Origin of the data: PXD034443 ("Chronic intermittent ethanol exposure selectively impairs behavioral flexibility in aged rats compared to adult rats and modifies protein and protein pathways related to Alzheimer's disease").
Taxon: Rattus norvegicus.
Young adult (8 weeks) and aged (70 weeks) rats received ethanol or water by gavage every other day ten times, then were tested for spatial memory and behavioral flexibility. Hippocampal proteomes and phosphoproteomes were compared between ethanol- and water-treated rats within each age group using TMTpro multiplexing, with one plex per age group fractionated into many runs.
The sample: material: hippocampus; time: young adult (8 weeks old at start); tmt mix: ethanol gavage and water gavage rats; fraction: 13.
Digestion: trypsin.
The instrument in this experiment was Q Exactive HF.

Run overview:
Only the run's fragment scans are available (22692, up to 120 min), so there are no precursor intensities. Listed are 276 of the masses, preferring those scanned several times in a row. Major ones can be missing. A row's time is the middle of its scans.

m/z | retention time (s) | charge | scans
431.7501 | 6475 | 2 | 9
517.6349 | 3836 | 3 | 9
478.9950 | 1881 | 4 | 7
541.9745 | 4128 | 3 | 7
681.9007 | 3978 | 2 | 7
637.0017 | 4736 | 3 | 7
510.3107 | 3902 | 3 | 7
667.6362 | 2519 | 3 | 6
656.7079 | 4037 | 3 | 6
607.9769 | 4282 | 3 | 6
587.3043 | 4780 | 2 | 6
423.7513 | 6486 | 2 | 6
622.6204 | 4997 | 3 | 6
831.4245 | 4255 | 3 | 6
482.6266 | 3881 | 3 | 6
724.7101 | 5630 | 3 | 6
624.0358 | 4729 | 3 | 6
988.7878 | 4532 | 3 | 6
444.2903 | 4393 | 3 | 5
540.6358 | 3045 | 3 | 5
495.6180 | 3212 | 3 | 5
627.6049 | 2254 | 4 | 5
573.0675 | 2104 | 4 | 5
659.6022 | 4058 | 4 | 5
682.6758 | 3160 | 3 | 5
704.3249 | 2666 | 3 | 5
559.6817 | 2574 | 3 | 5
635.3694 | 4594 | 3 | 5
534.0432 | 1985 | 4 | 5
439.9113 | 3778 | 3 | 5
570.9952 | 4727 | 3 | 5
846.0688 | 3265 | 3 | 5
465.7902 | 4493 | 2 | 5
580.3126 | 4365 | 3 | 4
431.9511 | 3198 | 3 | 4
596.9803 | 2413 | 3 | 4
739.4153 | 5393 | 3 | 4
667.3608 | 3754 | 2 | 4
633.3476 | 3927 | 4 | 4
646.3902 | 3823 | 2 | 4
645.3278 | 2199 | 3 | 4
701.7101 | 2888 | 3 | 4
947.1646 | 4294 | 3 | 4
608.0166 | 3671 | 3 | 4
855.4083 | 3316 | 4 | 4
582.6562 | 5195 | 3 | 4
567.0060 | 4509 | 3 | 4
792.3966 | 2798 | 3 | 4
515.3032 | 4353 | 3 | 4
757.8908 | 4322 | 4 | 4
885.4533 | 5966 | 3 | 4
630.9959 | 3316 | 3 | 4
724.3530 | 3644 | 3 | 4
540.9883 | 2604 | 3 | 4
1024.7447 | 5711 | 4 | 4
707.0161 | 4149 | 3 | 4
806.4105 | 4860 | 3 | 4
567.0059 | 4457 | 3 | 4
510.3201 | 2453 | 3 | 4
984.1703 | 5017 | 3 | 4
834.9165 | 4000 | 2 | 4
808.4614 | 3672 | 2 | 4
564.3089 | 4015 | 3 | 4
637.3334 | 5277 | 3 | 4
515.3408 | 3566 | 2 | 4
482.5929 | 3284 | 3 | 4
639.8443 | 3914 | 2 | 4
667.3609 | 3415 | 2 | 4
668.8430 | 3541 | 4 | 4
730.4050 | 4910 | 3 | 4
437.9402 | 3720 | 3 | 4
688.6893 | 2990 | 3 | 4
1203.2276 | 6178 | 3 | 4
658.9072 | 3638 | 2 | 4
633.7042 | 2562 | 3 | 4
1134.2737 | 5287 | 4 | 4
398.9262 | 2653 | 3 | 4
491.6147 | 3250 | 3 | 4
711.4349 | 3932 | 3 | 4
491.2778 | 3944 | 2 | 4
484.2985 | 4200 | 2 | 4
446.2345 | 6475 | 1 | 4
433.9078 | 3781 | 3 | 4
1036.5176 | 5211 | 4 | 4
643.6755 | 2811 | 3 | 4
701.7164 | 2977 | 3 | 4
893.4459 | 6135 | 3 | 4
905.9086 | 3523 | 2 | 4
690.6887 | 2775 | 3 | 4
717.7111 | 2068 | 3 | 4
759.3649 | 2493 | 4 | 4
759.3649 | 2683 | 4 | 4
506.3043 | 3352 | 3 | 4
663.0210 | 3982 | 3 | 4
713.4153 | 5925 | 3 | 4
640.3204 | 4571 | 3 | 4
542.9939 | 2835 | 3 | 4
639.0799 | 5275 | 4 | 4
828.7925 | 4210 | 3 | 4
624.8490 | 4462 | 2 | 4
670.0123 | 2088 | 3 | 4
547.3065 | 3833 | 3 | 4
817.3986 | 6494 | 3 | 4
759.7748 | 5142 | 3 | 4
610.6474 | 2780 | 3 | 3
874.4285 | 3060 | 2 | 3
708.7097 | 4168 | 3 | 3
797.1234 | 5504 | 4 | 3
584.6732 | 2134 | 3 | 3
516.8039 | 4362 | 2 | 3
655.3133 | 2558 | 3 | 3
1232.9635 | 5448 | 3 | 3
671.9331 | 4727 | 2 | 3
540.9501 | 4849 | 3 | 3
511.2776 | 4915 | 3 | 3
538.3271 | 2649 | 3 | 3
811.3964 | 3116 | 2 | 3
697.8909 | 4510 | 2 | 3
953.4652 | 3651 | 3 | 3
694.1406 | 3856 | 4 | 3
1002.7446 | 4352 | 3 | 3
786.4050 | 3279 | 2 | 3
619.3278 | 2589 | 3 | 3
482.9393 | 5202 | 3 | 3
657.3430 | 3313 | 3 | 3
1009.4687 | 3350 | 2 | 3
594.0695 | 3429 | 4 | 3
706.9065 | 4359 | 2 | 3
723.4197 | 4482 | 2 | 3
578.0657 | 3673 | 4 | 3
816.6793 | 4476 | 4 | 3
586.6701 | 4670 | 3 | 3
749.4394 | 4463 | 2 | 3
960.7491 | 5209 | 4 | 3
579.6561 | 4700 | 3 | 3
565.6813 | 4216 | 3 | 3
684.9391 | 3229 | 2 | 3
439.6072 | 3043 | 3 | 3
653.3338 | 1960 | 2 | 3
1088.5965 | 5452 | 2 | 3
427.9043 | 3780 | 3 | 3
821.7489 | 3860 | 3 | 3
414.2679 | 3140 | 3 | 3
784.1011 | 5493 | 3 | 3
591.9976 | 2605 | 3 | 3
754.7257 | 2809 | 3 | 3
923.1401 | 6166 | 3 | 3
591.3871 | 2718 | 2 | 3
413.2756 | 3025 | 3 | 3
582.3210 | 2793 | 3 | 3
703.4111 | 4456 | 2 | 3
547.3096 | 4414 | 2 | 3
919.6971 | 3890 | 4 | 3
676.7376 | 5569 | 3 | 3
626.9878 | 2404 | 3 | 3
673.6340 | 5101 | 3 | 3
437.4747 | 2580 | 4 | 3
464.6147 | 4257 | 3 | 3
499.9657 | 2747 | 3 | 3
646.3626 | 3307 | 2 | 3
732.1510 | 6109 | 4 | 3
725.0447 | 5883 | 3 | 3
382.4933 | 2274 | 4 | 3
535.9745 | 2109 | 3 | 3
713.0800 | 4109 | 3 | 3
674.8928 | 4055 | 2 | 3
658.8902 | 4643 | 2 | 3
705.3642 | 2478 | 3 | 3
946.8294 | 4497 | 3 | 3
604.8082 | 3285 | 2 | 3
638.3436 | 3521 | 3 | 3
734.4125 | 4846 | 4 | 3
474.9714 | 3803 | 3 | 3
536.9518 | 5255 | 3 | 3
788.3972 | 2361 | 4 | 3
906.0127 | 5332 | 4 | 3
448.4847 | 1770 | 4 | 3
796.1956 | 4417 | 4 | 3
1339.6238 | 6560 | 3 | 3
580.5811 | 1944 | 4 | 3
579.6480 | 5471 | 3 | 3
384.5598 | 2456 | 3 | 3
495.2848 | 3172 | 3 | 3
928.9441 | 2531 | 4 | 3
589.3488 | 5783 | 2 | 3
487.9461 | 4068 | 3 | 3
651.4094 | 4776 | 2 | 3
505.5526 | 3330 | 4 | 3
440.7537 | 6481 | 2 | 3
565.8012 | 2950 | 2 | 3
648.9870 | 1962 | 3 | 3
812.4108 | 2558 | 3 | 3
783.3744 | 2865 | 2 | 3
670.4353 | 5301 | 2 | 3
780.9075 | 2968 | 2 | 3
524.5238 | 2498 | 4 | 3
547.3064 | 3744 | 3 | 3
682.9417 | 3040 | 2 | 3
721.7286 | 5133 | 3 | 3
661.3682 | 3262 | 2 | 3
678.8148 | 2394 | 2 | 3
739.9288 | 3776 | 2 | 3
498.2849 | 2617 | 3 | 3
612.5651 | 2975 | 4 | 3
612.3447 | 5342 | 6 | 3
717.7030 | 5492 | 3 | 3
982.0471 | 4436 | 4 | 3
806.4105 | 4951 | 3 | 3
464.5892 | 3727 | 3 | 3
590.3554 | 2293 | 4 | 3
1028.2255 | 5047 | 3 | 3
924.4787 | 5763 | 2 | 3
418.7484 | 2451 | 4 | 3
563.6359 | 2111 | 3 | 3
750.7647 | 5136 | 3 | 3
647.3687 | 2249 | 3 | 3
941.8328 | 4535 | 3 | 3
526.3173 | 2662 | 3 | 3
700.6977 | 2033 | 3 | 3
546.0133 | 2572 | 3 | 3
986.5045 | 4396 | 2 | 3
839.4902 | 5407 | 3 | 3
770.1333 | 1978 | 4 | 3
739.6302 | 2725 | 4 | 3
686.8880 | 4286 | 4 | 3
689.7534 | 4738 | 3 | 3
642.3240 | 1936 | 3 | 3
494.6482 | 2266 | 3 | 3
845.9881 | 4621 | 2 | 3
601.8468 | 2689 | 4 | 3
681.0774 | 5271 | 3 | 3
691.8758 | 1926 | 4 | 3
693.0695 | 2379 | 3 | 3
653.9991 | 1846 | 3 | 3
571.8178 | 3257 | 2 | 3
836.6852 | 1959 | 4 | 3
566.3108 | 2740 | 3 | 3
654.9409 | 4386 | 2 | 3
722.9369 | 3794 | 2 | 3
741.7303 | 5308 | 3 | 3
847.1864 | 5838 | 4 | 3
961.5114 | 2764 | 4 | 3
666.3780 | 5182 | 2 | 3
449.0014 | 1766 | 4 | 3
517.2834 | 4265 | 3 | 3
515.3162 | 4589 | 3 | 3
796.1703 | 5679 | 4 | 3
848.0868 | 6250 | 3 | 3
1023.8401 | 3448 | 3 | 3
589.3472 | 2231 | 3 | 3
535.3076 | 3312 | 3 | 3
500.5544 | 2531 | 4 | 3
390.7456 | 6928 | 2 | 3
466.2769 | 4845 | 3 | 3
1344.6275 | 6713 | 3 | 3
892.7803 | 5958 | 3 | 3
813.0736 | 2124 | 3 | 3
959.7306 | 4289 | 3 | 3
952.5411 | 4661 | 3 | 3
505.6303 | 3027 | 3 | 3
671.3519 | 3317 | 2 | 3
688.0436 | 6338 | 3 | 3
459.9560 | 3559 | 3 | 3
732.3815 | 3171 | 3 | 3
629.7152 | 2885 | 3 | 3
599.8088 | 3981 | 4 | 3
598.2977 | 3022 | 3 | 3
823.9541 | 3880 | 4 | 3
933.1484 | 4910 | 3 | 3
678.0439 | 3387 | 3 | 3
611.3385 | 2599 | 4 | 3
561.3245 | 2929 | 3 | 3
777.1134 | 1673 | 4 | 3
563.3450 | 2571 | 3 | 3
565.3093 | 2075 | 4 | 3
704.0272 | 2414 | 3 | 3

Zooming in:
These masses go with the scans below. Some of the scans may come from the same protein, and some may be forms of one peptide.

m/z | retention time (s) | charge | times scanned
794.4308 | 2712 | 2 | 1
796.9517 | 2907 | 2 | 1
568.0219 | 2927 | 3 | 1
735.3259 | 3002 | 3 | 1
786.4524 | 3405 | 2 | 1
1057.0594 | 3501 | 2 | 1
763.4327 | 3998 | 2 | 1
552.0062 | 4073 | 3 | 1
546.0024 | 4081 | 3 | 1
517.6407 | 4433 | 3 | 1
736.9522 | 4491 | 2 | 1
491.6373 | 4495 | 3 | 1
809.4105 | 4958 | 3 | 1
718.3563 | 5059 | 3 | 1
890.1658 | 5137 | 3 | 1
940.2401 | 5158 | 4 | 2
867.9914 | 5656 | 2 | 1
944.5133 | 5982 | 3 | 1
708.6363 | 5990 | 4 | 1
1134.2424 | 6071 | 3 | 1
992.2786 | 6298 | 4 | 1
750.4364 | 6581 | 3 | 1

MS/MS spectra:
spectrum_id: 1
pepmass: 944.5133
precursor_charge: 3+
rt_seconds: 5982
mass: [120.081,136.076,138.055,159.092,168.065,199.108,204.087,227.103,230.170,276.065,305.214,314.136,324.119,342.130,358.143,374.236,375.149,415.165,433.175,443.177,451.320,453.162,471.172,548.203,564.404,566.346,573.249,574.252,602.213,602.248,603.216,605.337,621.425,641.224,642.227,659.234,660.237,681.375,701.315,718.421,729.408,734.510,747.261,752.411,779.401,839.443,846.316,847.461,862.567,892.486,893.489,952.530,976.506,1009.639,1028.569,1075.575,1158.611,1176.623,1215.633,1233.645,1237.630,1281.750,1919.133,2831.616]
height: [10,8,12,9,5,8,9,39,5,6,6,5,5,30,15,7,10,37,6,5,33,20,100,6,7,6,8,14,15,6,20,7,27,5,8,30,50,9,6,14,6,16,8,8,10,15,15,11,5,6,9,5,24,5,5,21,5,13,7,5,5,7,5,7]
Sequence: [TMTpro]-NWIEEVTGM[Oxidation]GIGTNFQLGLK[TMTpro]
P(correct): 99%
Fragment matches:
m/z 120.081: imm(F)
m/z 159.092: imm(W)
m/z 305.214: intact tag
m/z 451.320: y1
m/z 564.404: y2
m/z 605.337: b2
m/z 621.425: y3
m/z 718.421: b3
m/z 734.510: y4
m/z 847.461: b4
m/z 862.567: y5
m/z 976.506: b5
m/z 1009.639: y6
m/z 1075.575: b6
m/z 1158.611: b7-H2O
m/z 1176.623: b7
m/z 1215.633: b8-H2O
m/z 1233.645: b8
m/z 1281.750: y9

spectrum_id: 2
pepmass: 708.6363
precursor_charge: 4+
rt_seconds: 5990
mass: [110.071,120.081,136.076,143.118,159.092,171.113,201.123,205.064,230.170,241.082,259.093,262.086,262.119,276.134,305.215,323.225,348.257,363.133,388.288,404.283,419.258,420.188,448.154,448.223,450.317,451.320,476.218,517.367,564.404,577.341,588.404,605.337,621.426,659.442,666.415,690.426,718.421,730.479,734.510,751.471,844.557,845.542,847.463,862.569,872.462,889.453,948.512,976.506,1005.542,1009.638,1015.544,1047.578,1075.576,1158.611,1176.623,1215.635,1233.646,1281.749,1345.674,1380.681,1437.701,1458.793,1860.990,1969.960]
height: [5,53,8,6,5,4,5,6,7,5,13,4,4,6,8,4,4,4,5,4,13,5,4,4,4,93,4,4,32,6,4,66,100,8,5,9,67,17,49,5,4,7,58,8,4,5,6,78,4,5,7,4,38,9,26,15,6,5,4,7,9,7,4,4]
Same neutral mass as scan 1, in a different charge state and at about the same time. Shared peaks include that scan's b8, y1, y2, y3, y4, y5, y6 and y9.
Sequence: [TMTpro]-NWIEEVTGM[Oxidation]GIGTNFQLGLK[TMTpro]
P(correct): 99%
Fragment matches:
m/z 120.081: imm(F)
m/z 143.118: internal-GI-CO
m/z 159.092: imm(W)
m/z 171.113: internal-GI
m/z 201.123: internal-VT
m/z 205.064: internal-GM[Oxidation]
m/z 241.082: internal-EE-H2O
m/z 259.093: internal-EE
m/z 262.086: internal-GM[Oxidation]G
m/z 262.119: internal-NF
m/z 276.134: internal-FQ
m/z 305.215: intact tag
m/z 363.133: internal-TGM[Oxidation]G
m/z 419.258: b1
m/z 420.188: internal-GTNF
m/z 451.320: y1
m/z 564.404: y2
m/z 577.341: a2
m/z 605.337: b2
m/z 621.426: y3
m/z 690.426: a3
m/z 718.421: b3
m/z 734.510: y4
m/z 845.542: y5-NH3
m/z 847.463: b4
m/z 862.569: y5
m/z 948.512: a5
m/z 976.506: b5
m/z 1009.638: y6
m/z 1047.578: a6
m/z 1075.576: b6
m/z 1158.611: b7-H2O
m/z 1176.623: b7
m/z 1215.635: b8-H2O
m/z 1233.646: b8
m/z 1281.749: y9
m/z 1380.681: b9
m/z 1437.701: b10
m/z 1969.960: b15

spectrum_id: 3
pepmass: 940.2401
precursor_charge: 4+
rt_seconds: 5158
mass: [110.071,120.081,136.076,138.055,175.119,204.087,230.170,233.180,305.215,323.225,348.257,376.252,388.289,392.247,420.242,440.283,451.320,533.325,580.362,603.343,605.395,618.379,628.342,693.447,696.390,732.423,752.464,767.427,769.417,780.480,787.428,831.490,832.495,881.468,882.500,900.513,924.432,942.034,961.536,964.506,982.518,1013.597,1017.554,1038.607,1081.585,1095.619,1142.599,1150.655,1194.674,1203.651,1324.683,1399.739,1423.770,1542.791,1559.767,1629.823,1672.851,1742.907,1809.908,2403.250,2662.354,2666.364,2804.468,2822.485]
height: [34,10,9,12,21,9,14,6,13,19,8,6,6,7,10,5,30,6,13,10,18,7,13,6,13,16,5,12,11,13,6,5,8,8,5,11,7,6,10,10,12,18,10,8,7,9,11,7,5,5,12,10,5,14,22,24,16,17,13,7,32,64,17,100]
Sequence: [TMTpro]-ALENVEGPSPPGSQAAEDLQQEINAQSLEK[TMTpro]
P(correct): 90%
Fragment matches:
m/z 305.215: intact tag
m/z 348.257: a1
m/z 376.252: b1
m/z 451.320: y1
m/z 580.362: y2
m/z 618.379: b3
m/z 693.447: y3
m/z 732.423: b4
m/z 780.480: y4
m/z 787.428: y11-H2O(2+)
m/z 831.490: b5
m/z 1017.554: b7

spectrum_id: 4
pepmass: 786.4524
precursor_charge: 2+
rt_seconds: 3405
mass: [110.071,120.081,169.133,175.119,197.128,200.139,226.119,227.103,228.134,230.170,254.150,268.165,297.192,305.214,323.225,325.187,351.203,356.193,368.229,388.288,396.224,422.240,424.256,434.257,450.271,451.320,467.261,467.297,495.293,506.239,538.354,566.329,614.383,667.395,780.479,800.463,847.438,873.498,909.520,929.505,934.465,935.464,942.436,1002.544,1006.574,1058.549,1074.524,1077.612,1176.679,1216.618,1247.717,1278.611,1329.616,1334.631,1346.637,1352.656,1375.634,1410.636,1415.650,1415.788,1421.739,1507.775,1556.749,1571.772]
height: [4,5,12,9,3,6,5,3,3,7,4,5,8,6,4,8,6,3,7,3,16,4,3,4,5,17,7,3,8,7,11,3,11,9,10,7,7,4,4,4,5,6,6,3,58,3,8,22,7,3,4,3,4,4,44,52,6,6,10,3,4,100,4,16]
Sequence: AGPVAVAPELESK[TMTpro]
P(correct): 99%
Fragment matches:
m/z 226.119: b3
m/z 254.150: internal-GPV
m/z 268.165: internal-PVA
m/z 297.192: a4
m/z 305.214: intact tag
m/z 325.187: b4
m/z 368.229: a5
m/z 396.224: b5
m/z 451.320: y1
m/z 467.297: a6
m/z 495.293: b6
m/z 538.354: y2
m/z 566.329: b7
m/z 667.395: y3
m/z 780.479: y4
m/z 909.520: y5
m/z 1006.574: y6
m/z 1077.612: y7
m/z 1176.679: y8
m/z 1247.717: y9

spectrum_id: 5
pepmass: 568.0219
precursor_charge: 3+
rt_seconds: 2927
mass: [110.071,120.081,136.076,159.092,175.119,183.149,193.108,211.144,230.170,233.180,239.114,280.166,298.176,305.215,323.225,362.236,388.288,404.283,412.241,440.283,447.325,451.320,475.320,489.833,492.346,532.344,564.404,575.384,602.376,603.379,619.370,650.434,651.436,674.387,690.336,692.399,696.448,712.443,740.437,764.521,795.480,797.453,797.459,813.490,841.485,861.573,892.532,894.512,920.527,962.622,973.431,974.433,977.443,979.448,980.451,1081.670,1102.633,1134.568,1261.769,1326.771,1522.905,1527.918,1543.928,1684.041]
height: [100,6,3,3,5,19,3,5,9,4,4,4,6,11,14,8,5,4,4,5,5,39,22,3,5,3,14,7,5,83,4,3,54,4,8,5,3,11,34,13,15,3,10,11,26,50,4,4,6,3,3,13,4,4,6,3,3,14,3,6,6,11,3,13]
Sequence: [TMTpro]-GIQHTPISIK[TMTpro]
P(correct): 99%
Fragment matches:
m/z 110.071: imm(H)
m/z 183.149: internal-PI-CO
m/z 211.144: internal-PI
m/z 239.114: internal-HT
m/z 280.166: internal-PIS-H2O
m/z 298.176: internal-PIS
m/z 305.215: intact tag
m/z 362.236: b1
m/z 412.241: b5-H2O(2+)
m/z 447.325: a2
m/z 451.320: y1
m/z 475.320: b2
m/z 564.404: y2
m/z 575.384: a3
m/z 603.379: b3
m/z 651.436: y3
m/z 712.443: a4
m/z 740.437: b4
m/z 764.521: y4
m/z 813.490: a5
m/z 841.485: b5
m/z 861.573: y5
m/z 920.527: b6-H2O
m/z 962.622: y6
m/z 1081.670: y7-H2O

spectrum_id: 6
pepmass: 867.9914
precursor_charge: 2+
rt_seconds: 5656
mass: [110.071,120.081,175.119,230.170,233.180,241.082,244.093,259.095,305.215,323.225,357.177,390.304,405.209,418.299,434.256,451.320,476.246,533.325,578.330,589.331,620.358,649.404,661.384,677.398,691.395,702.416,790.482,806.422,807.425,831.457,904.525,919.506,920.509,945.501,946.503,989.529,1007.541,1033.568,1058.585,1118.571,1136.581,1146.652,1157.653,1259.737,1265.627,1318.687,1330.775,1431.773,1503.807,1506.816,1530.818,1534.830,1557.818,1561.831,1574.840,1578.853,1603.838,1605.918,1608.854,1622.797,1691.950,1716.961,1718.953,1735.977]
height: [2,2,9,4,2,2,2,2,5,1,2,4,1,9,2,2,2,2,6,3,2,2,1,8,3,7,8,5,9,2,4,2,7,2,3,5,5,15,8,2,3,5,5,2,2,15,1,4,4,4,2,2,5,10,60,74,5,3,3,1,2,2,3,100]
Sequence: [TMTpro]-LC[Carbamidomethyl]VLNEILATER
P(correct): 99%
Fragment matches:
m/z 175.119: y1
m/z 305.215: intact tag
m/z 357.177: internal-LNE
m/z 390.304: a1
m/z 405.209: y3
m/z 418.299: b1
m/z 476.246: y4
m/z 578.330: b2
m/z 589.331: y5
m/z 649.404: a3
m/z 677.398: b3
m/z 702.416: y6
m/z 790.482: b4
m/z 831.457: y7
m/z 904.525: b5
m/z 945.501: y8
m/z 1033.568: b6
m/z 1058.585: y9
m/z 1146.652: b7
m/z 1157.653: y10
m/z 1259.737: b8
m/z 1330.775: b9

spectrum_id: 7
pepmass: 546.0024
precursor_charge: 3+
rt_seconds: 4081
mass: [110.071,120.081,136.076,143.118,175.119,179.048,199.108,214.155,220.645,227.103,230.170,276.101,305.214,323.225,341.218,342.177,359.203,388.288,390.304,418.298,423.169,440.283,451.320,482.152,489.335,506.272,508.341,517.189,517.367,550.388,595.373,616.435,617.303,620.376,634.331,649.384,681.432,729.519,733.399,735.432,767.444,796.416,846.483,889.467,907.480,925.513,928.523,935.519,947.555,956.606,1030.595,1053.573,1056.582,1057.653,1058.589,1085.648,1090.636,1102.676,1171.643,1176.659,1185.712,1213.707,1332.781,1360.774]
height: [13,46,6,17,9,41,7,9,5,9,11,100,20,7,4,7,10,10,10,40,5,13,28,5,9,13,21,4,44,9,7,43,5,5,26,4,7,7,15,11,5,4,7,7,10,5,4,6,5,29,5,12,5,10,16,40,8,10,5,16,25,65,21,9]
Sequence: [TMTpro]-IVVLGDGT[Dehydrated]SGK[TMTpro]
P(correct): 70%
Other contenders: [TMTpro]-IVVLGD[Dehydrated]GTSGK[TMTpro] (prob. 15%)
Fragment matches for the first candidate:
m/z 305.214: intact tag
m/z 390.304: a1
m/z 418.298: b1
m/z 451.320: y1
m/z 508.341: y2
m/z 517.367: b2
m/z 595.373: y3
m/z 616.435: b3
m/z 729.519: b4
m/z 735.432: y5
m/z 889.467: y7-H2O
m/z 907.480: y7

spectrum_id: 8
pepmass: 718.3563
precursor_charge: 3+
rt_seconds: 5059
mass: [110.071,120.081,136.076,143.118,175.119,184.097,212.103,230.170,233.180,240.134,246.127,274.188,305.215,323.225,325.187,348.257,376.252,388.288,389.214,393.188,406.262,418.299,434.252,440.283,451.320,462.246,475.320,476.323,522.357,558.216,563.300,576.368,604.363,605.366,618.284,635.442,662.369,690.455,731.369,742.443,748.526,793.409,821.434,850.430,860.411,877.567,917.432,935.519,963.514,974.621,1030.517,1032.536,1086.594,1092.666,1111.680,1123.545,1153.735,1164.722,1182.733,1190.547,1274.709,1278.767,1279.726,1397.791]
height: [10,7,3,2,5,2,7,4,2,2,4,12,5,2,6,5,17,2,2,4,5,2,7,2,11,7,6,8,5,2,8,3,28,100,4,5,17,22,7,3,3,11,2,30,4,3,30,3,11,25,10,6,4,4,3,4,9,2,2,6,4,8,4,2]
Sequence: [TMTpro]-EEVMGLC[Carbamidomethyl]IGELNDDVR
P(correct): 99%
Fragment matches:
m/z 175.119: y1
m/z 274.188: y2
m/z 305.215: intact tag
m/z 389.214: y3
m/z 406.262: a1
m/z 434.252: b1
m/z 563.300: b2
m/z 618.284: y5
m/z 662.369: b3
m/z 731.369: y6
m/z 793.409: b4
m/z 850.430: b5
m/z 860.411: y7
m/z 917.432: y8
m/z 935.519: a6
m/z 963.514: b6
m/z 1030.517: y9
m/z 1123.545: b7
m/z 1190.547: y10

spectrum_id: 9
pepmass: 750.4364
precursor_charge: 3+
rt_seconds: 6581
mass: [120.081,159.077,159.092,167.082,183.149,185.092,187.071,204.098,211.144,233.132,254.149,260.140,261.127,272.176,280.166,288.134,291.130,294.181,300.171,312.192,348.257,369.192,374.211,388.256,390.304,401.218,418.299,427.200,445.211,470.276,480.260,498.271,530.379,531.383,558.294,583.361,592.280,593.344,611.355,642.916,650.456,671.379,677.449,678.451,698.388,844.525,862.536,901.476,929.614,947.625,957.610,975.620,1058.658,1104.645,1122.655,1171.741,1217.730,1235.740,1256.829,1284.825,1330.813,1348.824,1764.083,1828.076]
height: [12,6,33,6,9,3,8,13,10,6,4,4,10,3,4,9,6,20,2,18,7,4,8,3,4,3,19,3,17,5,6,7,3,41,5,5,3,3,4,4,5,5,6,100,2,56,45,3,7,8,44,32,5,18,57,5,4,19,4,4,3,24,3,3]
Sequence: [TMTpro]-IIFPSIM[Oxidation]LLPLTWLSAN
P(correct): 99%
Fragment matches:
m/z 120.081: imm(F)
m/z 159.077: internal-SA
m/z 159.092: imm(W)
m/z 167.082: internal-PS-H2O
m/z 183.149: internal-LP-CO
m/z 185.092: internal-PS
m/z 187.071: y2-NH3
m/z 204.098: y2
m/z 211.144: internal-LP
m/z 233.132: internal-IM[Oxidation]-CO
m/z 260.140: internal-TW-CO
m/z 261.127: internal-IM[Oxidation]
m/z 272.176: internal-WL-CO
m/z 288.134: internal-TW
m/z 291.130: y3
m/z 294.181: internal-PLT-H2O
m/z 300.171: internal-WL
m/z 312.192: internal-PLT
m/z 374.211: internal-IM[Oxidation]L
m/z 390.304: a1
m/z 401.218: internal-LTW
m/z 418.299: b1
m/z 445.211: internal-PSIM[Oxidation]
m/z 498.271: internal-PLTW
m/z 531.383: b2
m/z 558.294: internal-PSIM[Oxidation]L
m/z 611.355: internal-PLTWL
m/z 650.456: a3
m/z 671.379: internal-PSIM[Oxidation]LL
m/z 678.451: b3
m/z 698.388: internal-PLTWLS
m/z 844.525: b5-H2O
m/z 862.536: b5
m/z 901.476: y8
m/z 947.625: a6
m/z 957.610: b6-H2O
m/z 975.620: b6
m/z 1058.658: b7-CH4SO
m/z 1104.645: b7-H2O
m/z 1122.655: b7
m/z 1171.741: b8-CH4SO
m/z 1217.730: b8-H2O
m/z 1235.740: b8
m/z 1284.825: b9-CH4SO
m/z 1330.813: b9-H2O
m/z 1348.824: b9
m/z 1828.076: b13-H2O

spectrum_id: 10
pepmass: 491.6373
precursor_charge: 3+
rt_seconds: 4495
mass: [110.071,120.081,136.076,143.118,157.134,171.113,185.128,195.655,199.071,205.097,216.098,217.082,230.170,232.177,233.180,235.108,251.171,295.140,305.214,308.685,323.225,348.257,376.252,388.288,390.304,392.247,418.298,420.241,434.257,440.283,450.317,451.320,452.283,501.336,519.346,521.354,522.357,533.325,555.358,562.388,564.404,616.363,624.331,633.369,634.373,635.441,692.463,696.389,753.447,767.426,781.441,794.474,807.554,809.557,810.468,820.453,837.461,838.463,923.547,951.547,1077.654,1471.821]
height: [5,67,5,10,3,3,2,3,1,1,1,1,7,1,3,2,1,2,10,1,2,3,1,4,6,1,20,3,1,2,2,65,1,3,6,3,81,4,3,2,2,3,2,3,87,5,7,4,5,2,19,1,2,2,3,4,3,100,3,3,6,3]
Sequence: [TMTpro]-ITDFGLAK[TMTpro]
P(correct): 99%
Fragment matches:
m/z 120.081: imm(F)
m/z 143.118: internal-GL-CO
m/z 157.134: internal-LA-CO
m/z 171.113: internal-GL
m/z 185.128: internal-LA
m/z 199.071: internal-TD-H2O
m/z 205.097: internal-FG
m/z 217.082: internal-TD
m/z 305.214: intact tag
m/z 390.304: a1
m/z 418.298: b1
m/z 451.320: y1
m/z 501.336: b2-H2O
m/z 519.346: b2
m/z 522.357: y2
m/z 616.363: b3-H2O
m/z 634.373: b3
m/z 635.441: y3
m/z 692.463: y4
m/z 753.447: a4
m/z 781.441: b4
m/z 810.468: a5
m/z 820.453: b5-H2O
m/z 838.463: b5
m/z 923.547: a6
m/z 951.547: b6

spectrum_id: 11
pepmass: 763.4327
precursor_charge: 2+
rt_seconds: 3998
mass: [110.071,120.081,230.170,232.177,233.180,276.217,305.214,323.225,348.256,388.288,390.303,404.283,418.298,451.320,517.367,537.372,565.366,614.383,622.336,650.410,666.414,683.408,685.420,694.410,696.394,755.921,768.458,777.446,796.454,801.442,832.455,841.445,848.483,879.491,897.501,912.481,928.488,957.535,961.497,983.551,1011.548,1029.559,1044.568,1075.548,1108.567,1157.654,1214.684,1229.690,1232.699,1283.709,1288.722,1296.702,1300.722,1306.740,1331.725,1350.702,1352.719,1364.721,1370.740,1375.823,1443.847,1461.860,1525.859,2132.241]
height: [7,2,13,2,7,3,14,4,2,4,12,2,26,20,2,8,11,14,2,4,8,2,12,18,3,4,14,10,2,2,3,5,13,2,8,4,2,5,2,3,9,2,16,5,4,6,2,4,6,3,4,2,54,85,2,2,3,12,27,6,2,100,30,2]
Sequence: [TMTpro]-LFEM[Oxidation]AYK[TMTpro]
P(correct): 99%
Fragment matches:
m/z 120.081: imm(F)
m/z 305.214: intact tag
m/z 390.303: a1
m/z 418.298: b1
m/z 451.320: y1
m/z 537.372: a2
m/z 565.366: b2
m/z 614.383: y2
m/z 666.414: a3
m/z 685.420: y3
m/z 694.410: b3
m/z 768.458: y4-CH4SO
m/z 777.446: b4-CH4SO
m/z 832.455: y4
m/z 841.445: b4
m/z 848.483: b5-CH4SO
m/z 897.501: y5-CH4SO
m/z 912.481: b5
m/z 961.497: y5
m/z 1011.548: b6-CH4SO
m/z 1044.568: y6-CH4SO
m/z 1075.548: b6
m/z 1108.567: y6
m/z 1525.859: p

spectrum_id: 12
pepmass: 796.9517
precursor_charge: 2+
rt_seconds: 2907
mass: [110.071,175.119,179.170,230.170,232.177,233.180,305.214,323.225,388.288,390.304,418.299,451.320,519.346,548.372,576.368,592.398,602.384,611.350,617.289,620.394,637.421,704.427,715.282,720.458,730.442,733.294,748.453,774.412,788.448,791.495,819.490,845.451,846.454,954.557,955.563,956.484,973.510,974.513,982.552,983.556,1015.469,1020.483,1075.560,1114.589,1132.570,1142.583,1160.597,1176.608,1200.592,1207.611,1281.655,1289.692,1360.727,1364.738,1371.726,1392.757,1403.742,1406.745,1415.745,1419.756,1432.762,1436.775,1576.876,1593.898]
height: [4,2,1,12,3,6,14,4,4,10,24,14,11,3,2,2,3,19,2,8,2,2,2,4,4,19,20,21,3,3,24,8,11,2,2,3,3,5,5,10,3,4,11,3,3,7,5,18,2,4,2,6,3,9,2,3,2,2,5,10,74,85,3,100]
Sequence: [TMTpro]-LTTQAYC[Carbamidomethyl]K[TMTpro]
P(correct): 99%
Fragment matches:
m/z 305.214: intact tag
m/z 390.304: a1
m/z 418.299: b1
m/z 451.320: y1
m/z 519.346: b2
m/z 592.398: a3
m/z 602.384: b3-H2O
m/z 611.350: y2
m/z 620.394: b3
m/z 720.458: a4
m/z 730.442: b4-H2O
m/z 748.453: b4
m/z 774.412: y3
m/z 791.495: a5
m/z 819.490: b5
m/z 845.451: y4
m/z 954.557: a6
m/z 956.484: y5-NH3
m/z 973.510: y5
m/z 982.552: b6
m/z 1114.589: a7
m/z 1142.583: b7

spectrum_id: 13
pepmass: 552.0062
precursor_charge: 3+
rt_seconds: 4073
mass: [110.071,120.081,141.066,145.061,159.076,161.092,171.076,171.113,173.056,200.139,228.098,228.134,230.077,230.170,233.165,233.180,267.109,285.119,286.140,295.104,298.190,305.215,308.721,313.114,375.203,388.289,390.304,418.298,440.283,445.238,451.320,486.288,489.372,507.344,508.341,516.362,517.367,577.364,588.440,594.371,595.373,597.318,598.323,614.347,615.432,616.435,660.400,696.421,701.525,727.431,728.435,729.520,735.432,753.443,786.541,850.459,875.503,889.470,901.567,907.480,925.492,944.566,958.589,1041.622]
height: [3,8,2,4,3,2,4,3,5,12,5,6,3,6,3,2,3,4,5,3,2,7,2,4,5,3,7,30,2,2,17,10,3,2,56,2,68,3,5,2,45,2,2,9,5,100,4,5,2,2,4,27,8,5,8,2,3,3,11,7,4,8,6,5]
Sequence: [TMTpro]-IVVLGDGTSGK[TMTpro]
P(correct): 99%
Fragment matches:
m/z 141.066: internal-GT-H2O
m/z 145.061: internal-SG
m/z 159.076: internal-GT
m/z 171.113: internal-LG
m/z 173.056: internal-GD
m/z 230.077: internal-GDG
m/z 286.140: internal-LGD
m/z 298.190: y3(2+)
m/z 305.215: intact tag
m/z 390.304: a1
m/z 418.298: b1
m/z 451.320: y1
m/z 489.372: a2
m/z 508.341: y2
m/z 517.367: b2
m/z 577.364: y3-H2O
m/z 588.440: a3
m/z 595.373: y3
m/z 616.435: b3
m/z 696.421: y4
m/z 701.525: a4
m/z 729.520: b4
m/z 735.432: y5-H2O
m/z 753.443: y5
m/z 786.541: b5
m/z 850.459: y6-H2O
m/z 901.567: b6
m/z 907.480: y7-H2O
m/z 925.492: y7
m/z 958.589: b7
m/z 1041.622: b8-H2O

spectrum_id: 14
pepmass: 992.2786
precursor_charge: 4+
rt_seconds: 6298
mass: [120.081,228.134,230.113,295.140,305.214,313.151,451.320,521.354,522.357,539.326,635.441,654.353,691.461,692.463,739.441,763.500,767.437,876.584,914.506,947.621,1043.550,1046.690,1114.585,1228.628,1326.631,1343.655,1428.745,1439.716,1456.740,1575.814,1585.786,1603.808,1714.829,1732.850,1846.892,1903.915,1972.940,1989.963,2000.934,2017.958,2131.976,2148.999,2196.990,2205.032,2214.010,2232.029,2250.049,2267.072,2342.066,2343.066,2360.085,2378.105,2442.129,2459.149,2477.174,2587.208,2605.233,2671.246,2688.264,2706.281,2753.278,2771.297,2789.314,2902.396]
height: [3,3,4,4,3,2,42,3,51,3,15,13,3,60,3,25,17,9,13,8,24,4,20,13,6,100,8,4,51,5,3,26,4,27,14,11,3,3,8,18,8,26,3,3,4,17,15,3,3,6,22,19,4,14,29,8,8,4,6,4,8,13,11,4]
Sequence: [TMTpro]-PHDIFEANDLFENGNMTQVQTTLVALAGLAK[TMTpro]
P(correct): 65%
Other contenders: [TMTpro]-HPDIFEANDLFENGNMTQVQTTLVALAGLAK[TMTpro] (prob. 30%)
Fragment matches for the first candidate:
m/z 120.081: imm(F)
m/z 228.134: internal-QV
m/z 230.113: internal-TQ
m/z 305.214: intact tag
m/z 451.320: y1
m/z 522.357: y2
m/z 539.326: b2
m/z 635.441: y3
m/z 654.353: b3
m/z 692.463: y4
m/z 739.441: a4
m/z 763.500: y5
m/z 767.437: b4
m/z 876.584: y6
m/z 914.506: b5
m/z 947.621: y7
m/z 1043.550: b6
m/z 1046.690: y8
m/z 1114.585: b7
m/z 1228.628: b8
m/z 1326.631: b9-NH3
m/z 1343.655: b9
m/z 1428.745: a10
m/z 1439.716: b10-NH3
m/z 1456.740: b10
m/z 1575.814: a11
m/z 1585.786: b11-H2O
m/z 1603.808: b11
m/z 1714.829: b12-H2O
m/z 1732.850: b12
m/z 1846.892: b13
m/z 1903.915: b14
m/z 1989.963: a15
m/z 2000.934: b15-NH3
m/z 2017.958: b15
m/z 2131.976: b16-NH3
m/z 2148.999: b16
m/z 2232.029: b17-H2O
m/z 2250.049: b17
m/z 2360.085: b18-H2O
m/z 2378.105: b18
m/z 2459.149: b19-H2O
m/z 2477.174: b19
m/z 2587.208: b20-H2O
m/z 2605.233: b20
m/z 2688.264: b21-H2O
m/z 2706.281: b21
m/z 2789.314: b22-H2O
m/z 2902.396: b23-H2O

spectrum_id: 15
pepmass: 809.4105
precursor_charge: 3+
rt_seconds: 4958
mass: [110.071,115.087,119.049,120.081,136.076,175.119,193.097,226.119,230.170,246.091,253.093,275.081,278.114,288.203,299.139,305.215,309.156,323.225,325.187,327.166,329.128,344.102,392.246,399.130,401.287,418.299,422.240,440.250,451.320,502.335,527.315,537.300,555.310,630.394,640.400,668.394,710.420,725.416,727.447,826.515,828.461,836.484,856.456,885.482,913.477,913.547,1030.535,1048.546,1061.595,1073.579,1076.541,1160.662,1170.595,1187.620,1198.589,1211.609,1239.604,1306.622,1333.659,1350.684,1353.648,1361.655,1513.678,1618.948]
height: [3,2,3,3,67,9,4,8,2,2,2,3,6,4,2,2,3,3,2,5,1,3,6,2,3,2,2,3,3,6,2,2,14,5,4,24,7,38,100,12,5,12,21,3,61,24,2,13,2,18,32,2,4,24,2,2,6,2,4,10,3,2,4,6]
Sequence: [TMTpro]-SYIGMGYYNC[Carbamidomethyl]SVPQTILR
P(correct): 99%
Fragment matches:
m/z 136.076: imm(Y)
m/z 175.119: y1
m/z 226.119: internal-PQ
m/z 246.091: internal-GMG
m/z 275.081: internal-NC[Carbamidomethyl]
m/z 278.114: internal-YN
m/z 288.203: y2
m/z 305.215: intact tag
m/z 309.156: internal-PQT-H2O
m/z 325.187: internal-VPQ
m/z 327.166: internal-PQT
m/z 392.246: b1
m/z 401.287: y3
m/z 440.250: internal-PQTI
m/z 502.335: y4
m/z 527.315: a2
m/z 555.310: b2
m/z 630.394: y5
m/z 640.400: a3
m/z 668.394: b3
m/z 710.420: y6-NH3
m/z 725.416: b4
m/z 727.447: y6
m/z 826.515: y7
m/z 828.461: a5
m/z 856.456: b5
m/z 885.482: a6
m/z 913.477: b6
m/z 913.547: y8
m/z 1048.546: a7
m/z 1073.579: y9
m/z 1076.541: b7
m/z 1170.595: y10-NH3
m/z 1187.620: y10
m/z 1211.609: a8
m/z 1239.604: b8
m/z 1333.659: y11-NH3
m/z 1350.684: y11
m/z 1353.648: b9
m/z 1513.678: b10

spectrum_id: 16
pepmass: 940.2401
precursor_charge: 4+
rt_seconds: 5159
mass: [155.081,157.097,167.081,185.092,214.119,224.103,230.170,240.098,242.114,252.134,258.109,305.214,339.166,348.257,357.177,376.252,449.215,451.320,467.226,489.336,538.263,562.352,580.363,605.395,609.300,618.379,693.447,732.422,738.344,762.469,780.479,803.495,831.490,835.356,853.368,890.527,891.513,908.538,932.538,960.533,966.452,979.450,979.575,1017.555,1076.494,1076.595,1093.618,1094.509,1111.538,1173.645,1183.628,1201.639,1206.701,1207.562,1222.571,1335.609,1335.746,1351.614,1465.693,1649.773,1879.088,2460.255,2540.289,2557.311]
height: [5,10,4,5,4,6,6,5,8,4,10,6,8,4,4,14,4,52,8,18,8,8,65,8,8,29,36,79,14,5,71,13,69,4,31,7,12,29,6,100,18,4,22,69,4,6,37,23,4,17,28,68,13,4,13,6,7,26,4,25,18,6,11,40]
Same precursor as scan 3 and at about the same time. The peaks in common include scan 3's b3, b4, b5, b7, y1, y2, y3 and y4.
Sequence: [TMTpro]-ALENVEGPSPPGSQAAEDLQQEINAQSLEK[TMTpro]
P(correct): 99%
Fragment matches:
m/z 155.081: internal-GP
m/z 157.097: internal-PS-CO
m/z 167.081: internal-PS-H2O
m/z 185.092: internal-PS
m/z 214.119: internal-NV
m/z 224.103: internal-GPS-H2O
m/z 240.098: internal-QE-H2O
m/z 242.114: internal-GPS
m/z 252.134: internal-PPG
m/z 258.109: internal-QE
m/z 305.214: intact tag
m/z 339.166: internal-GPSP
m/z 348.257: a1
m/z 357.177: internal-LEN
m/z 376.252: b1
m/z 451.320: y1
m/z 467.226: internal-PPGSQ
m/z 489.336: b2
m/z 538.263: internal-PPGSQA
m/z 562.352: y2-H2O
m/z 580.363: y2
m/z 618.379: b3
m/z 693.447: y3
m/z 732.422: b4
m/z 762.469: y4-H2O
m/z 780.479: y4
m/z 803.495: a5
m/z 831.490: b5
m/z 890.527: y5-H2O
m/z 891.513: y5-NH3
m/z 908.538: y5
m/z 932.538: a6
m/z 960.533: b6
m/z 979.575: y6
m/z 1017.555: b7
m/z 1076.595: y7-NH3
m/z 1093.618: y7
m/z 1173.645: a9
m/z 1183.628: b9-H2O
m/z 1201.639: b9
m/z 1206.701: y8
m/z 1335.746: y9
m/z 2460.255: y20
m/z 2540.289: y21-NH3
m/z 2557.311: y21

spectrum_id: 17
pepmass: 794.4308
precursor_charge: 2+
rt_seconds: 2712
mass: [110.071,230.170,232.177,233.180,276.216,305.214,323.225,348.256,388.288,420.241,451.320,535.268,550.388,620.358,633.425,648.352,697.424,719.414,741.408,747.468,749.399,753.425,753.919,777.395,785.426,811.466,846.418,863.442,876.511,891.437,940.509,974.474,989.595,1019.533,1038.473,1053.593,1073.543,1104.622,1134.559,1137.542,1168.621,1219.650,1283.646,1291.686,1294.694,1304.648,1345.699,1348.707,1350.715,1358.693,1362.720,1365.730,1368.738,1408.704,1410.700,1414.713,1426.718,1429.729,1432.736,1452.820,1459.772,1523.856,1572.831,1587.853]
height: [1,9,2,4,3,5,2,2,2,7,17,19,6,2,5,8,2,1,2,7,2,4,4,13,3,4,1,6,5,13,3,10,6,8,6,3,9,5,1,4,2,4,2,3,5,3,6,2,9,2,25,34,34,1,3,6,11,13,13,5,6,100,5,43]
Sequence: [TMTpro]-DDIENM[Oxidation]VK[TMTpro]
P(correct): 99%
Fragment matches:
m/z 305.214: intact tag
m/z 420.241: b1
m/z 451.320: y1
m/z 535.268: b2
m/z 550.388: y2
m/z 620.358: a3
m/z 633.425: y3-CH4SO
m/z 648.352: b3
m/z 697.424: y3
m/z 747.468: y4-CH4SO
m/z 749.399: a4
m/z 777.395: b4
m/z 785.426: p-H2O(2+)
m/z 811.466: y4
m/z 863.442: a5
m/z 876.511: y5-CH4SO
m/z 891.437: b5
m/z 940.509: y5
m/z 974.474: b6-CH4SO
m/z 989.595: y6-CH4SO
m/z 1038.473: b6
m/z 1053.593: y6
m/z 1073.543: b7-CH4SO
m/z 1104.622: y7-CH4SO
m/z 1137.542: b7
m/z 1168.621: y7
m/z 1587.853: p

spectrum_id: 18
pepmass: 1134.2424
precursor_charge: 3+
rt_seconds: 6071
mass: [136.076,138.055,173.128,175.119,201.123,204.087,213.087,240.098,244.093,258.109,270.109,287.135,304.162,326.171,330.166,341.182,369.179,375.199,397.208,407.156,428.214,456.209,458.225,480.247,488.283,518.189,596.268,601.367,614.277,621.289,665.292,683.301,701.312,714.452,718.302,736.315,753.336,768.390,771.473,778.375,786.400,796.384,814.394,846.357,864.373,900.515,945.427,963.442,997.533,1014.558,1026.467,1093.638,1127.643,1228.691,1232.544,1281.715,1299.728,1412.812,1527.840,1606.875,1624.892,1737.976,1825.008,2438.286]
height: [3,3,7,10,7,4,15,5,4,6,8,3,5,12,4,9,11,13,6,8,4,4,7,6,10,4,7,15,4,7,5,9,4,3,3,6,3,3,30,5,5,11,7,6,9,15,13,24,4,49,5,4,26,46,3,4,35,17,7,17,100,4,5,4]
Sequence: SLEQYDQVPDGVSGTSLPDLATLNEGILLAER
P(correct): 99%
Fragment matches:
m/z 136.076: imm(Y)
m/z 173.128: a2
m/z 175.119: y1
m/z 201.123: b2
m/z 213.087: internal-PD
m/z 240.098: internal-EQ-H2O
m/z 244.093: internal-DQ
m/z 258.109: internal-EQ
m/z 270.109: internal-PDG
m/z 287.135: y2-NH3
m/z 304.162: y2
m/z 326.171: internal-LPD
m/z 330.166: b3
m/z 369.179: internal-VPDG
m/z 375.199: y3
m/z 397.208: internal-PDLA
m/z 407.156: internal-QYD
m/z 456.209: internal-PDGVS
m/z 458.225: b4
m/z 488.283: y4
m/z 601.367: y5
m/z 621.289: b5
m/z 714.452: y6
m/z 718.302: b6-H2O
m/z 736.315: b6
m/z 771.473: y7
m/z 846.357: b7-H2O
m/z 864.373: b7
m/z 900.515: y8
m/z 945.427: b8-H2O
m/z 963.442: b8
m/z 997.533: y9-NH3
m/z 1014.558: y9
m/z 1127.643: y10
m/z 1228.691: y11
m/z 1232.544: b11
m/z 1281.715: y12-H2O
m/z 1299.728: y12
m/z 1412.812: y13
m/z 1527.840: y14
m/z 1606.875: y15-H2O
m/z 1624.892: y15
m/z 1737.976: y16
m/z 1825.008: y17
m/z 2438.286: y24

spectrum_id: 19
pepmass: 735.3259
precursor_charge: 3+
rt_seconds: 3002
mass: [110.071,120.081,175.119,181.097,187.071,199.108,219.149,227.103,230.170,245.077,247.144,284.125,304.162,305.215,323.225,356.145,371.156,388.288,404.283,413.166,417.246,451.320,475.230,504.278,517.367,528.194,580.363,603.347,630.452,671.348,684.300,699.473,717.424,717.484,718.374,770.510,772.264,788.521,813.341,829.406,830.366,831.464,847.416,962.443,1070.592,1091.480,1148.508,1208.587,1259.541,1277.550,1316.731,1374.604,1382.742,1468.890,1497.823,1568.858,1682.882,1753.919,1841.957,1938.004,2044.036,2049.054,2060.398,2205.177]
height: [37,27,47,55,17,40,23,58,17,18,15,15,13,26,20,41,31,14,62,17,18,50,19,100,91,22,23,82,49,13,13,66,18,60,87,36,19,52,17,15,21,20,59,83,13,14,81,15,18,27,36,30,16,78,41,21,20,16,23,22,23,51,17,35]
Sequence: VFNNPEEPEGEDEDVSLER
P(correct): 99%
Fragment matches:
m/z 120.081: imm(F)
m/z 175.119: y1
m/z 219.149: a2
m/z 247.144: b2
m/z 284.125: internal-PEG
m/z 304.162: y2
m/z 356.145: internal-PEE
m/z 413.166: internal-EPEG
m/z 417.246: y3
m/z 475.230: b4
m/z 504.278: y4
m/z 528.194: internal-PEGED
m/z 603.347: y5
m/z 684.300: b6-NH3
m/z 718.374: y6
m/z 813.341: b7-NH3
m/z 829.406: y7-H2O
m/z 830.366: b7
m/z 847.416: y7
m/z 962.443: y8
m/z 1091.480: y9
m/z 1148.508: y10
m/z 1259.541: y11-H2O
m/z 1277.550: y11
m/z 1374.604: y12

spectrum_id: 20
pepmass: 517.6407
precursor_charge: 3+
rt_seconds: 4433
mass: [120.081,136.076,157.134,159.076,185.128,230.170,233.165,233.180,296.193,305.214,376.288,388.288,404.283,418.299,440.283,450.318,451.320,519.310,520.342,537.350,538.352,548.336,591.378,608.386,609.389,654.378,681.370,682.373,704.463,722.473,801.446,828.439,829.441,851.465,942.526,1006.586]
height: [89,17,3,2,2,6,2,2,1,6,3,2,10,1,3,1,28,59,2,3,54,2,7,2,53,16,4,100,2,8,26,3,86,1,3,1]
Sequence: [TMTpro]-VDYFIASK[TMTpro]
P(correct): 99%
Fragment matches:
m/z 120.081: imm(F)
m/z 136.076: imm(Y)
m/z 157.134: internal-IA-CO
m/z 159.076: internal-AS
m/z 185.128: internal-IA
m/z 296.193: y3-H2O(2+)
m/z 305.214: intact tag
m/z 376.288: a1
m/z 404.283: b1
m/z 451.320: y1
m/z 519.310: b2
m/z 520.342: y2-H2O
m/z 538.352: y2
m/z 591.378: y3-H2O
m/z 609.389: y3
m/z 654.378: a3
m/z 682.373: b3
m/z 704.463: y4-H2O
m/z 722.473: y4
m/z 801.446: a4
m/z 829.441: b4
m/z 942.526: b5

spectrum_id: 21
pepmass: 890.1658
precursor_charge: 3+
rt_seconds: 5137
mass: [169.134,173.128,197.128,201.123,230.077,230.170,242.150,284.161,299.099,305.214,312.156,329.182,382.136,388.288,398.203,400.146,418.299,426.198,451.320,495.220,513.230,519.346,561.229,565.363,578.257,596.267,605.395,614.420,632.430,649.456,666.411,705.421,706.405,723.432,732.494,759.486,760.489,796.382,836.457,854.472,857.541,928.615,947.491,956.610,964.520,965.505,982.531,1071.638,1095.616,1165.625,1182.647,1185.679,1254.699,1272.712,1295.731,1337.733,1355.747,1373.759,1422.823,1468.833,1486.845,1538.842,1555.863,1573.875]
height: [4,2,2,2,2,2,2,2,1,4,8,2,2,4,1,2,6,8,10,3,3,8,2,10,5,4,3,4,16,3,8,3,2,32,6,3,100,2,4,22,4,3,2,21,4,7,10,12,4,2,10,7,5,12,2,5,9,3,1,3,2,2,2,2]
Sequence: [TMTpro]-LTLQPVDNSTISLQMGTNK[TMTpro]
P(correct): 99%
Fragment matches:
m/z 169.134: internal-PV-CO
m/z 173.128: internal-IS-CO
m/z 197.128: internal-PV
m/z 201.123: internal-IS
m/z 230.077: internal-DN
m/z 242.150: internal-LQ
m/z 305.214: intact tag
m/z 312.156: internal-PVD
m/z 329.182: internal-SLQ
m/z 418.299: b1
m/z 426.198: internal-PVDN
m/z 451.320: y1
m/z 513.230: internal-PVDNS
m/z 519.346: b2
m/z 565.363: y2
m/z 614.420: b3-H2O
m/z 632.430: b3
m/z 666.411: y3
m/z 705.421: y4-H2O
m/z 706.405: y4-NH3
m/z 723.432: y4
m/z 732.494: a4
m/z 760.489: b4
m/z 836.457: y5-H2O
m/z 854.472: y5
m/z 857.541: b5
m/z 928.615: a6
m/z 956.610: b6
m/z 964.520: y6-H2O
m/z 965.505: y6-NH3
m/z 982.531: y6
m/z 1071.638: b7
m/z 1095.616: y7
m/z 1165.625: y8-NH3
m/z 1182.647: y8
m/z 1185.679: b8
m/z 1254.699: b9-H2O
m/z 1272.712: b9
m/z 1295.731: y9
m/z 1355.747: b10-H2O
m/z 1373.759: b10
m/z 1468.833: b11-H2O
m/z 1486.845: b11
m/z 1555.863: b12-H2O
m/z 1573.875: b12

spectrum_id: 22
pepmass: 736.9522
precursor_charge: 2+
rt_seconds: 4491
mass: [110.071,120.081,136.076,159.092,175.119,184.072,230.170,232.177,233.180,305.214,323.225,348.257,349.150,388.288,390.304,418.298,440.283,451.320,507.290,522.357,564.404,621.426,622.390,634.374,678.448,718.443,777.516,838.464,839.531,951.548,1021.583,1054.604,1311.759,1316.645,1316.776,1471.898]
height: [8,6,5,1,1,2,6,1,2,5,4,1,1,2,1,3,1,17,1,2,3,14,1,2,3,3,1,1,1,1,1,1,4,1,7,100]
The same neutral mass as scan 10, at another charge and at about the same time. Shared peaks include scan 10's b1, b3, b5, b6, y1 and y2.
Sequence: [TMTpro]-ITDFGLAK[TMTpro]
P(correct): 99%
Fragment matches:
m/z 120.081: imm(F)
m/z 305.214: intact tag
m/z 390.304: a1
m/z 418.298: b1
m/z 451.320: y1
m/z 522.357: y2
m/z 634.374: b3
m/z 838.464: b5
m/z 839.531: y5
m/z 951.548: b6

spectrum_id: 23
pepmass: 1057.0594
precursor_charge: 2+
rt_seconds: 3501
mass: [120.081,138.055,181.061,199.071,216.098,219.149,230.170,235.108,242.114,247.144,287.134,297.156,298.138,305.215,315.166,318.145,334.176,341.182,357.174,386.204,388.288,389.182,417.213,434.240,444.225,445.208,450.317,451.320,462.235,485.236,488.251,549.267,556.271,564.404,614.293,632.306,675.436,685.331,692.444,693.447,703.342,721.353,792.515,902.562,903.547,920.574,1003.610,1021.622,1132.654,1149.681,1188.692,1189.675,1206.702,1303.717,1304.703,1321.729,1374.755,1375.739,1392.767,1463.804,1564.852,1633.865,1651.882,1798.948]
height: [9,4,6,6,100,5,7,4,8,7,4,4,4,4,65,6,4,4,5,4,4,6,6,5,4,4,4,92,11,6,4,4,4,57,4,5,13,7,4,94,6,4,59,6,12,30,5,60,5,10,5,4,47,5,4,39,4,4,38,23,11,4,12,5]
Sequence: SQVFSTAADGQTQVEIK[TMTpro]
P(correct): 99%
Fragment matches:
m/z 120.081: imm(F)
m/z 199.071: b2-NH3
m/z 216.098: b2
m/z 219.149: internal-VF-CO
m/z 235.108: internal-FS
m/z 247.144: internal-VF
m/z 287.134: internal-GQT
m/z 297.156: b3-H2O
m/z 298.138: b3-NH3
m/z 305.215: intact tag
m/z 315.166: b3
m/z 334.176: internal-VFS
m/z 357.174: internal-QVE
m/z 434.240: a4
m/z 444.225: b4-H2O
m/z 445.208: b4-NH3
m/z 451.320: y1
m/z 462.235: b4
m/z 549.267: b5
m/z 564.404: y2
m/z 632.306: b6-H2O
m/z 675.436: y3-H2O
m/z 693.447: y3
m/z 703.342: b7-H2O
m/z 721.353: b7
m/z 792.515: y4
m/z 902.562: y5-H2O
m/z 903.547: y5-NH3
m/z 920.574: y5
m/z 1003.610: y6-H2O
m/z 1021.622: y6
m/z 1132.654: y7-NH3
m/z 1149.681: y7
m/z 1188.692: y8-H2O
m/z 1189.675: y8-NH3
m/z 1206.702: y8
m/z 1303.717: y9-H2O
m/z 1304.703: y9-NH3
m/z 1321.729: y9
m/z 1374.755: y10-H2O
m/z 1375.739: y10-NH3
m/z 1392.767: y10
m/z 1463.804: y11
m/z 1564.852: y12
m/z 1633.865: y13-H2O
m/z 1651.882: y13
m/z 1798.948: y14

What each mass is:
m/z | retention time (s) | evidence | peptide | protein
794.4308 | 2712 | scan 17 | [TMTpro]-DDIENM[Oxidation]VK[TMTpro] | Hspa9
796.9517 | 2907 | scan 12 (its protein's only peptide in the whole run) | [TMTpro]-LTTQAYC[Carbamidomethyl]K[TMTpro] | Emc8 (rests on one peptide)
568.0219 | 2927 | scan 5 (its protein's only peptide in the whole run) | [TMTpro]-GIQHTPISIK[TMTpro] | Pomgnt1 (rests on one peptide)
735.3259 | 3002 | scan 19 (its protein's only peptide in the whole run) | VFNNPEEPEGEDEDVSLER | Abca8a (rests on one peptide)
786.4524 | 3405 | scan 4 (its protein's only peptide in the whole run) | AGPVAVAPELESK[TMTpro] | Slc1a4 (rests on one peptide)
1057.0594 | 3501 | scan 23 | SQVFSTAADGQTQVEIK[TMTpro] | Hspa9
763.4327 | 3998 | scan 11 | [TMTpro]-LFEM[Oxidation]AYK[TMTpro] | Hspa9
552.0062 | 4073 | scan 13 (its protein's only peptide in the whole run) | [TMTpro]-IVVLGDGTSGK[TMTpro] | Rab28 (rests on one peptide)
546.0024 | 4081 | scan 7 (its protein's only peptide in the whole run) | [TMTpro]-IVVLGDGT[Dehydrated]SGK[TMTpro] (site uncertain) | Rab28 (rests on one peptide)
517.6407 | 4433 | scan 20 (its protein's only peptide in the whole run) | [TMTpro]-VDYFIASK[TMTpro] | Sec62 (rests on one peptide)
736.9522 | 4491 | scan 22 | [TMTpro]-ITDFGLAK[TMTpro] | Egfr
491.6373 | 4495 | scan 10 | [TMTpro]-ITDFGLAK[TMTpro] | Egfr
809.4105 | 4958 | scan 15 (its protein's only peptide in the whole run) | [TMTpro]-SYIGMGYYNC[Carbamidomethyl]SVPQTILR | Gldc (rests on one peptide)
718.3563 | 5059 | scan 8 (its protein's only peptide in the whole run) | [TMTpro]-EEVMGLC[Carbamidomethyl]IGELNDDVR | Brcc3 (rests on one peptide)
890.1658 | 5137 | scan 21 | [TMTpro]-LTLQPVDNSTISLQMGTNK[TMTpro] | Cnn3
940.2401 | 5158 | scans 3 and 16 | [TMTpro]-ALENVEGPSPPGSQAAEDLQQEINAQSLEK[TMTpro] | Prex1
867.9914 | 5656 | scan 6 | [TMTpro]-LC[Carbamidomethyl]VLNEILATER | Prex1
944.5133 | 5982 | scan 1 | [TMTpro]-NWIEEVTGM[Oxidation]GIGTNFQLGLK[TMTpro] | Cnn3
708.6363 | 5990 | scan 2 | [TMTpro]-NWIEEVTGM[Oxidation]GIGTNFQLGLK[TMTpro] | Cnn3
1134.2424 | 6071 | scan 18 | SLEQYDQVPDGVSGTSLPDLATLNEGILLAER | Eps15l1
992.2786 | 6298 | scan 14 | [TMTpro]-PHDIFEANDLFENGNMTQVQTTLVALAGLAK[TMTpro] (uncertain) | Cnn3, if the peptide is right
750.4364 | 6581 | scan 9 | [TMTpro]-IIFPSIM[Oxidation]LLPLTWLSAN | Mt-nd4

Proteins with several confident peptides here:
- Scans 1, 2 and 21: 2 peptides of Calponin-3 (Cnn3, P37397). These scans cover residues 34-53 and 233-251 of its 330 residues. Scan 14 may belong here too.
- Scans 3, 6 and 16: 2 peptides of Phosphatidylinositol 3,4,5-trisphosphate-dependent Rac exchanger 1 protein (Prex1, A0A8I6GLR6). These scans cover residues 46-57 and 1458-1487 of its 1646 residues.
- Scans 11, 17 and 23: 3 peptides of Stress-70 protein, mitochondrial (Hspa9, P48721). These scans cover residues 469-485, 556-563 and 647-653 of its 679 residues.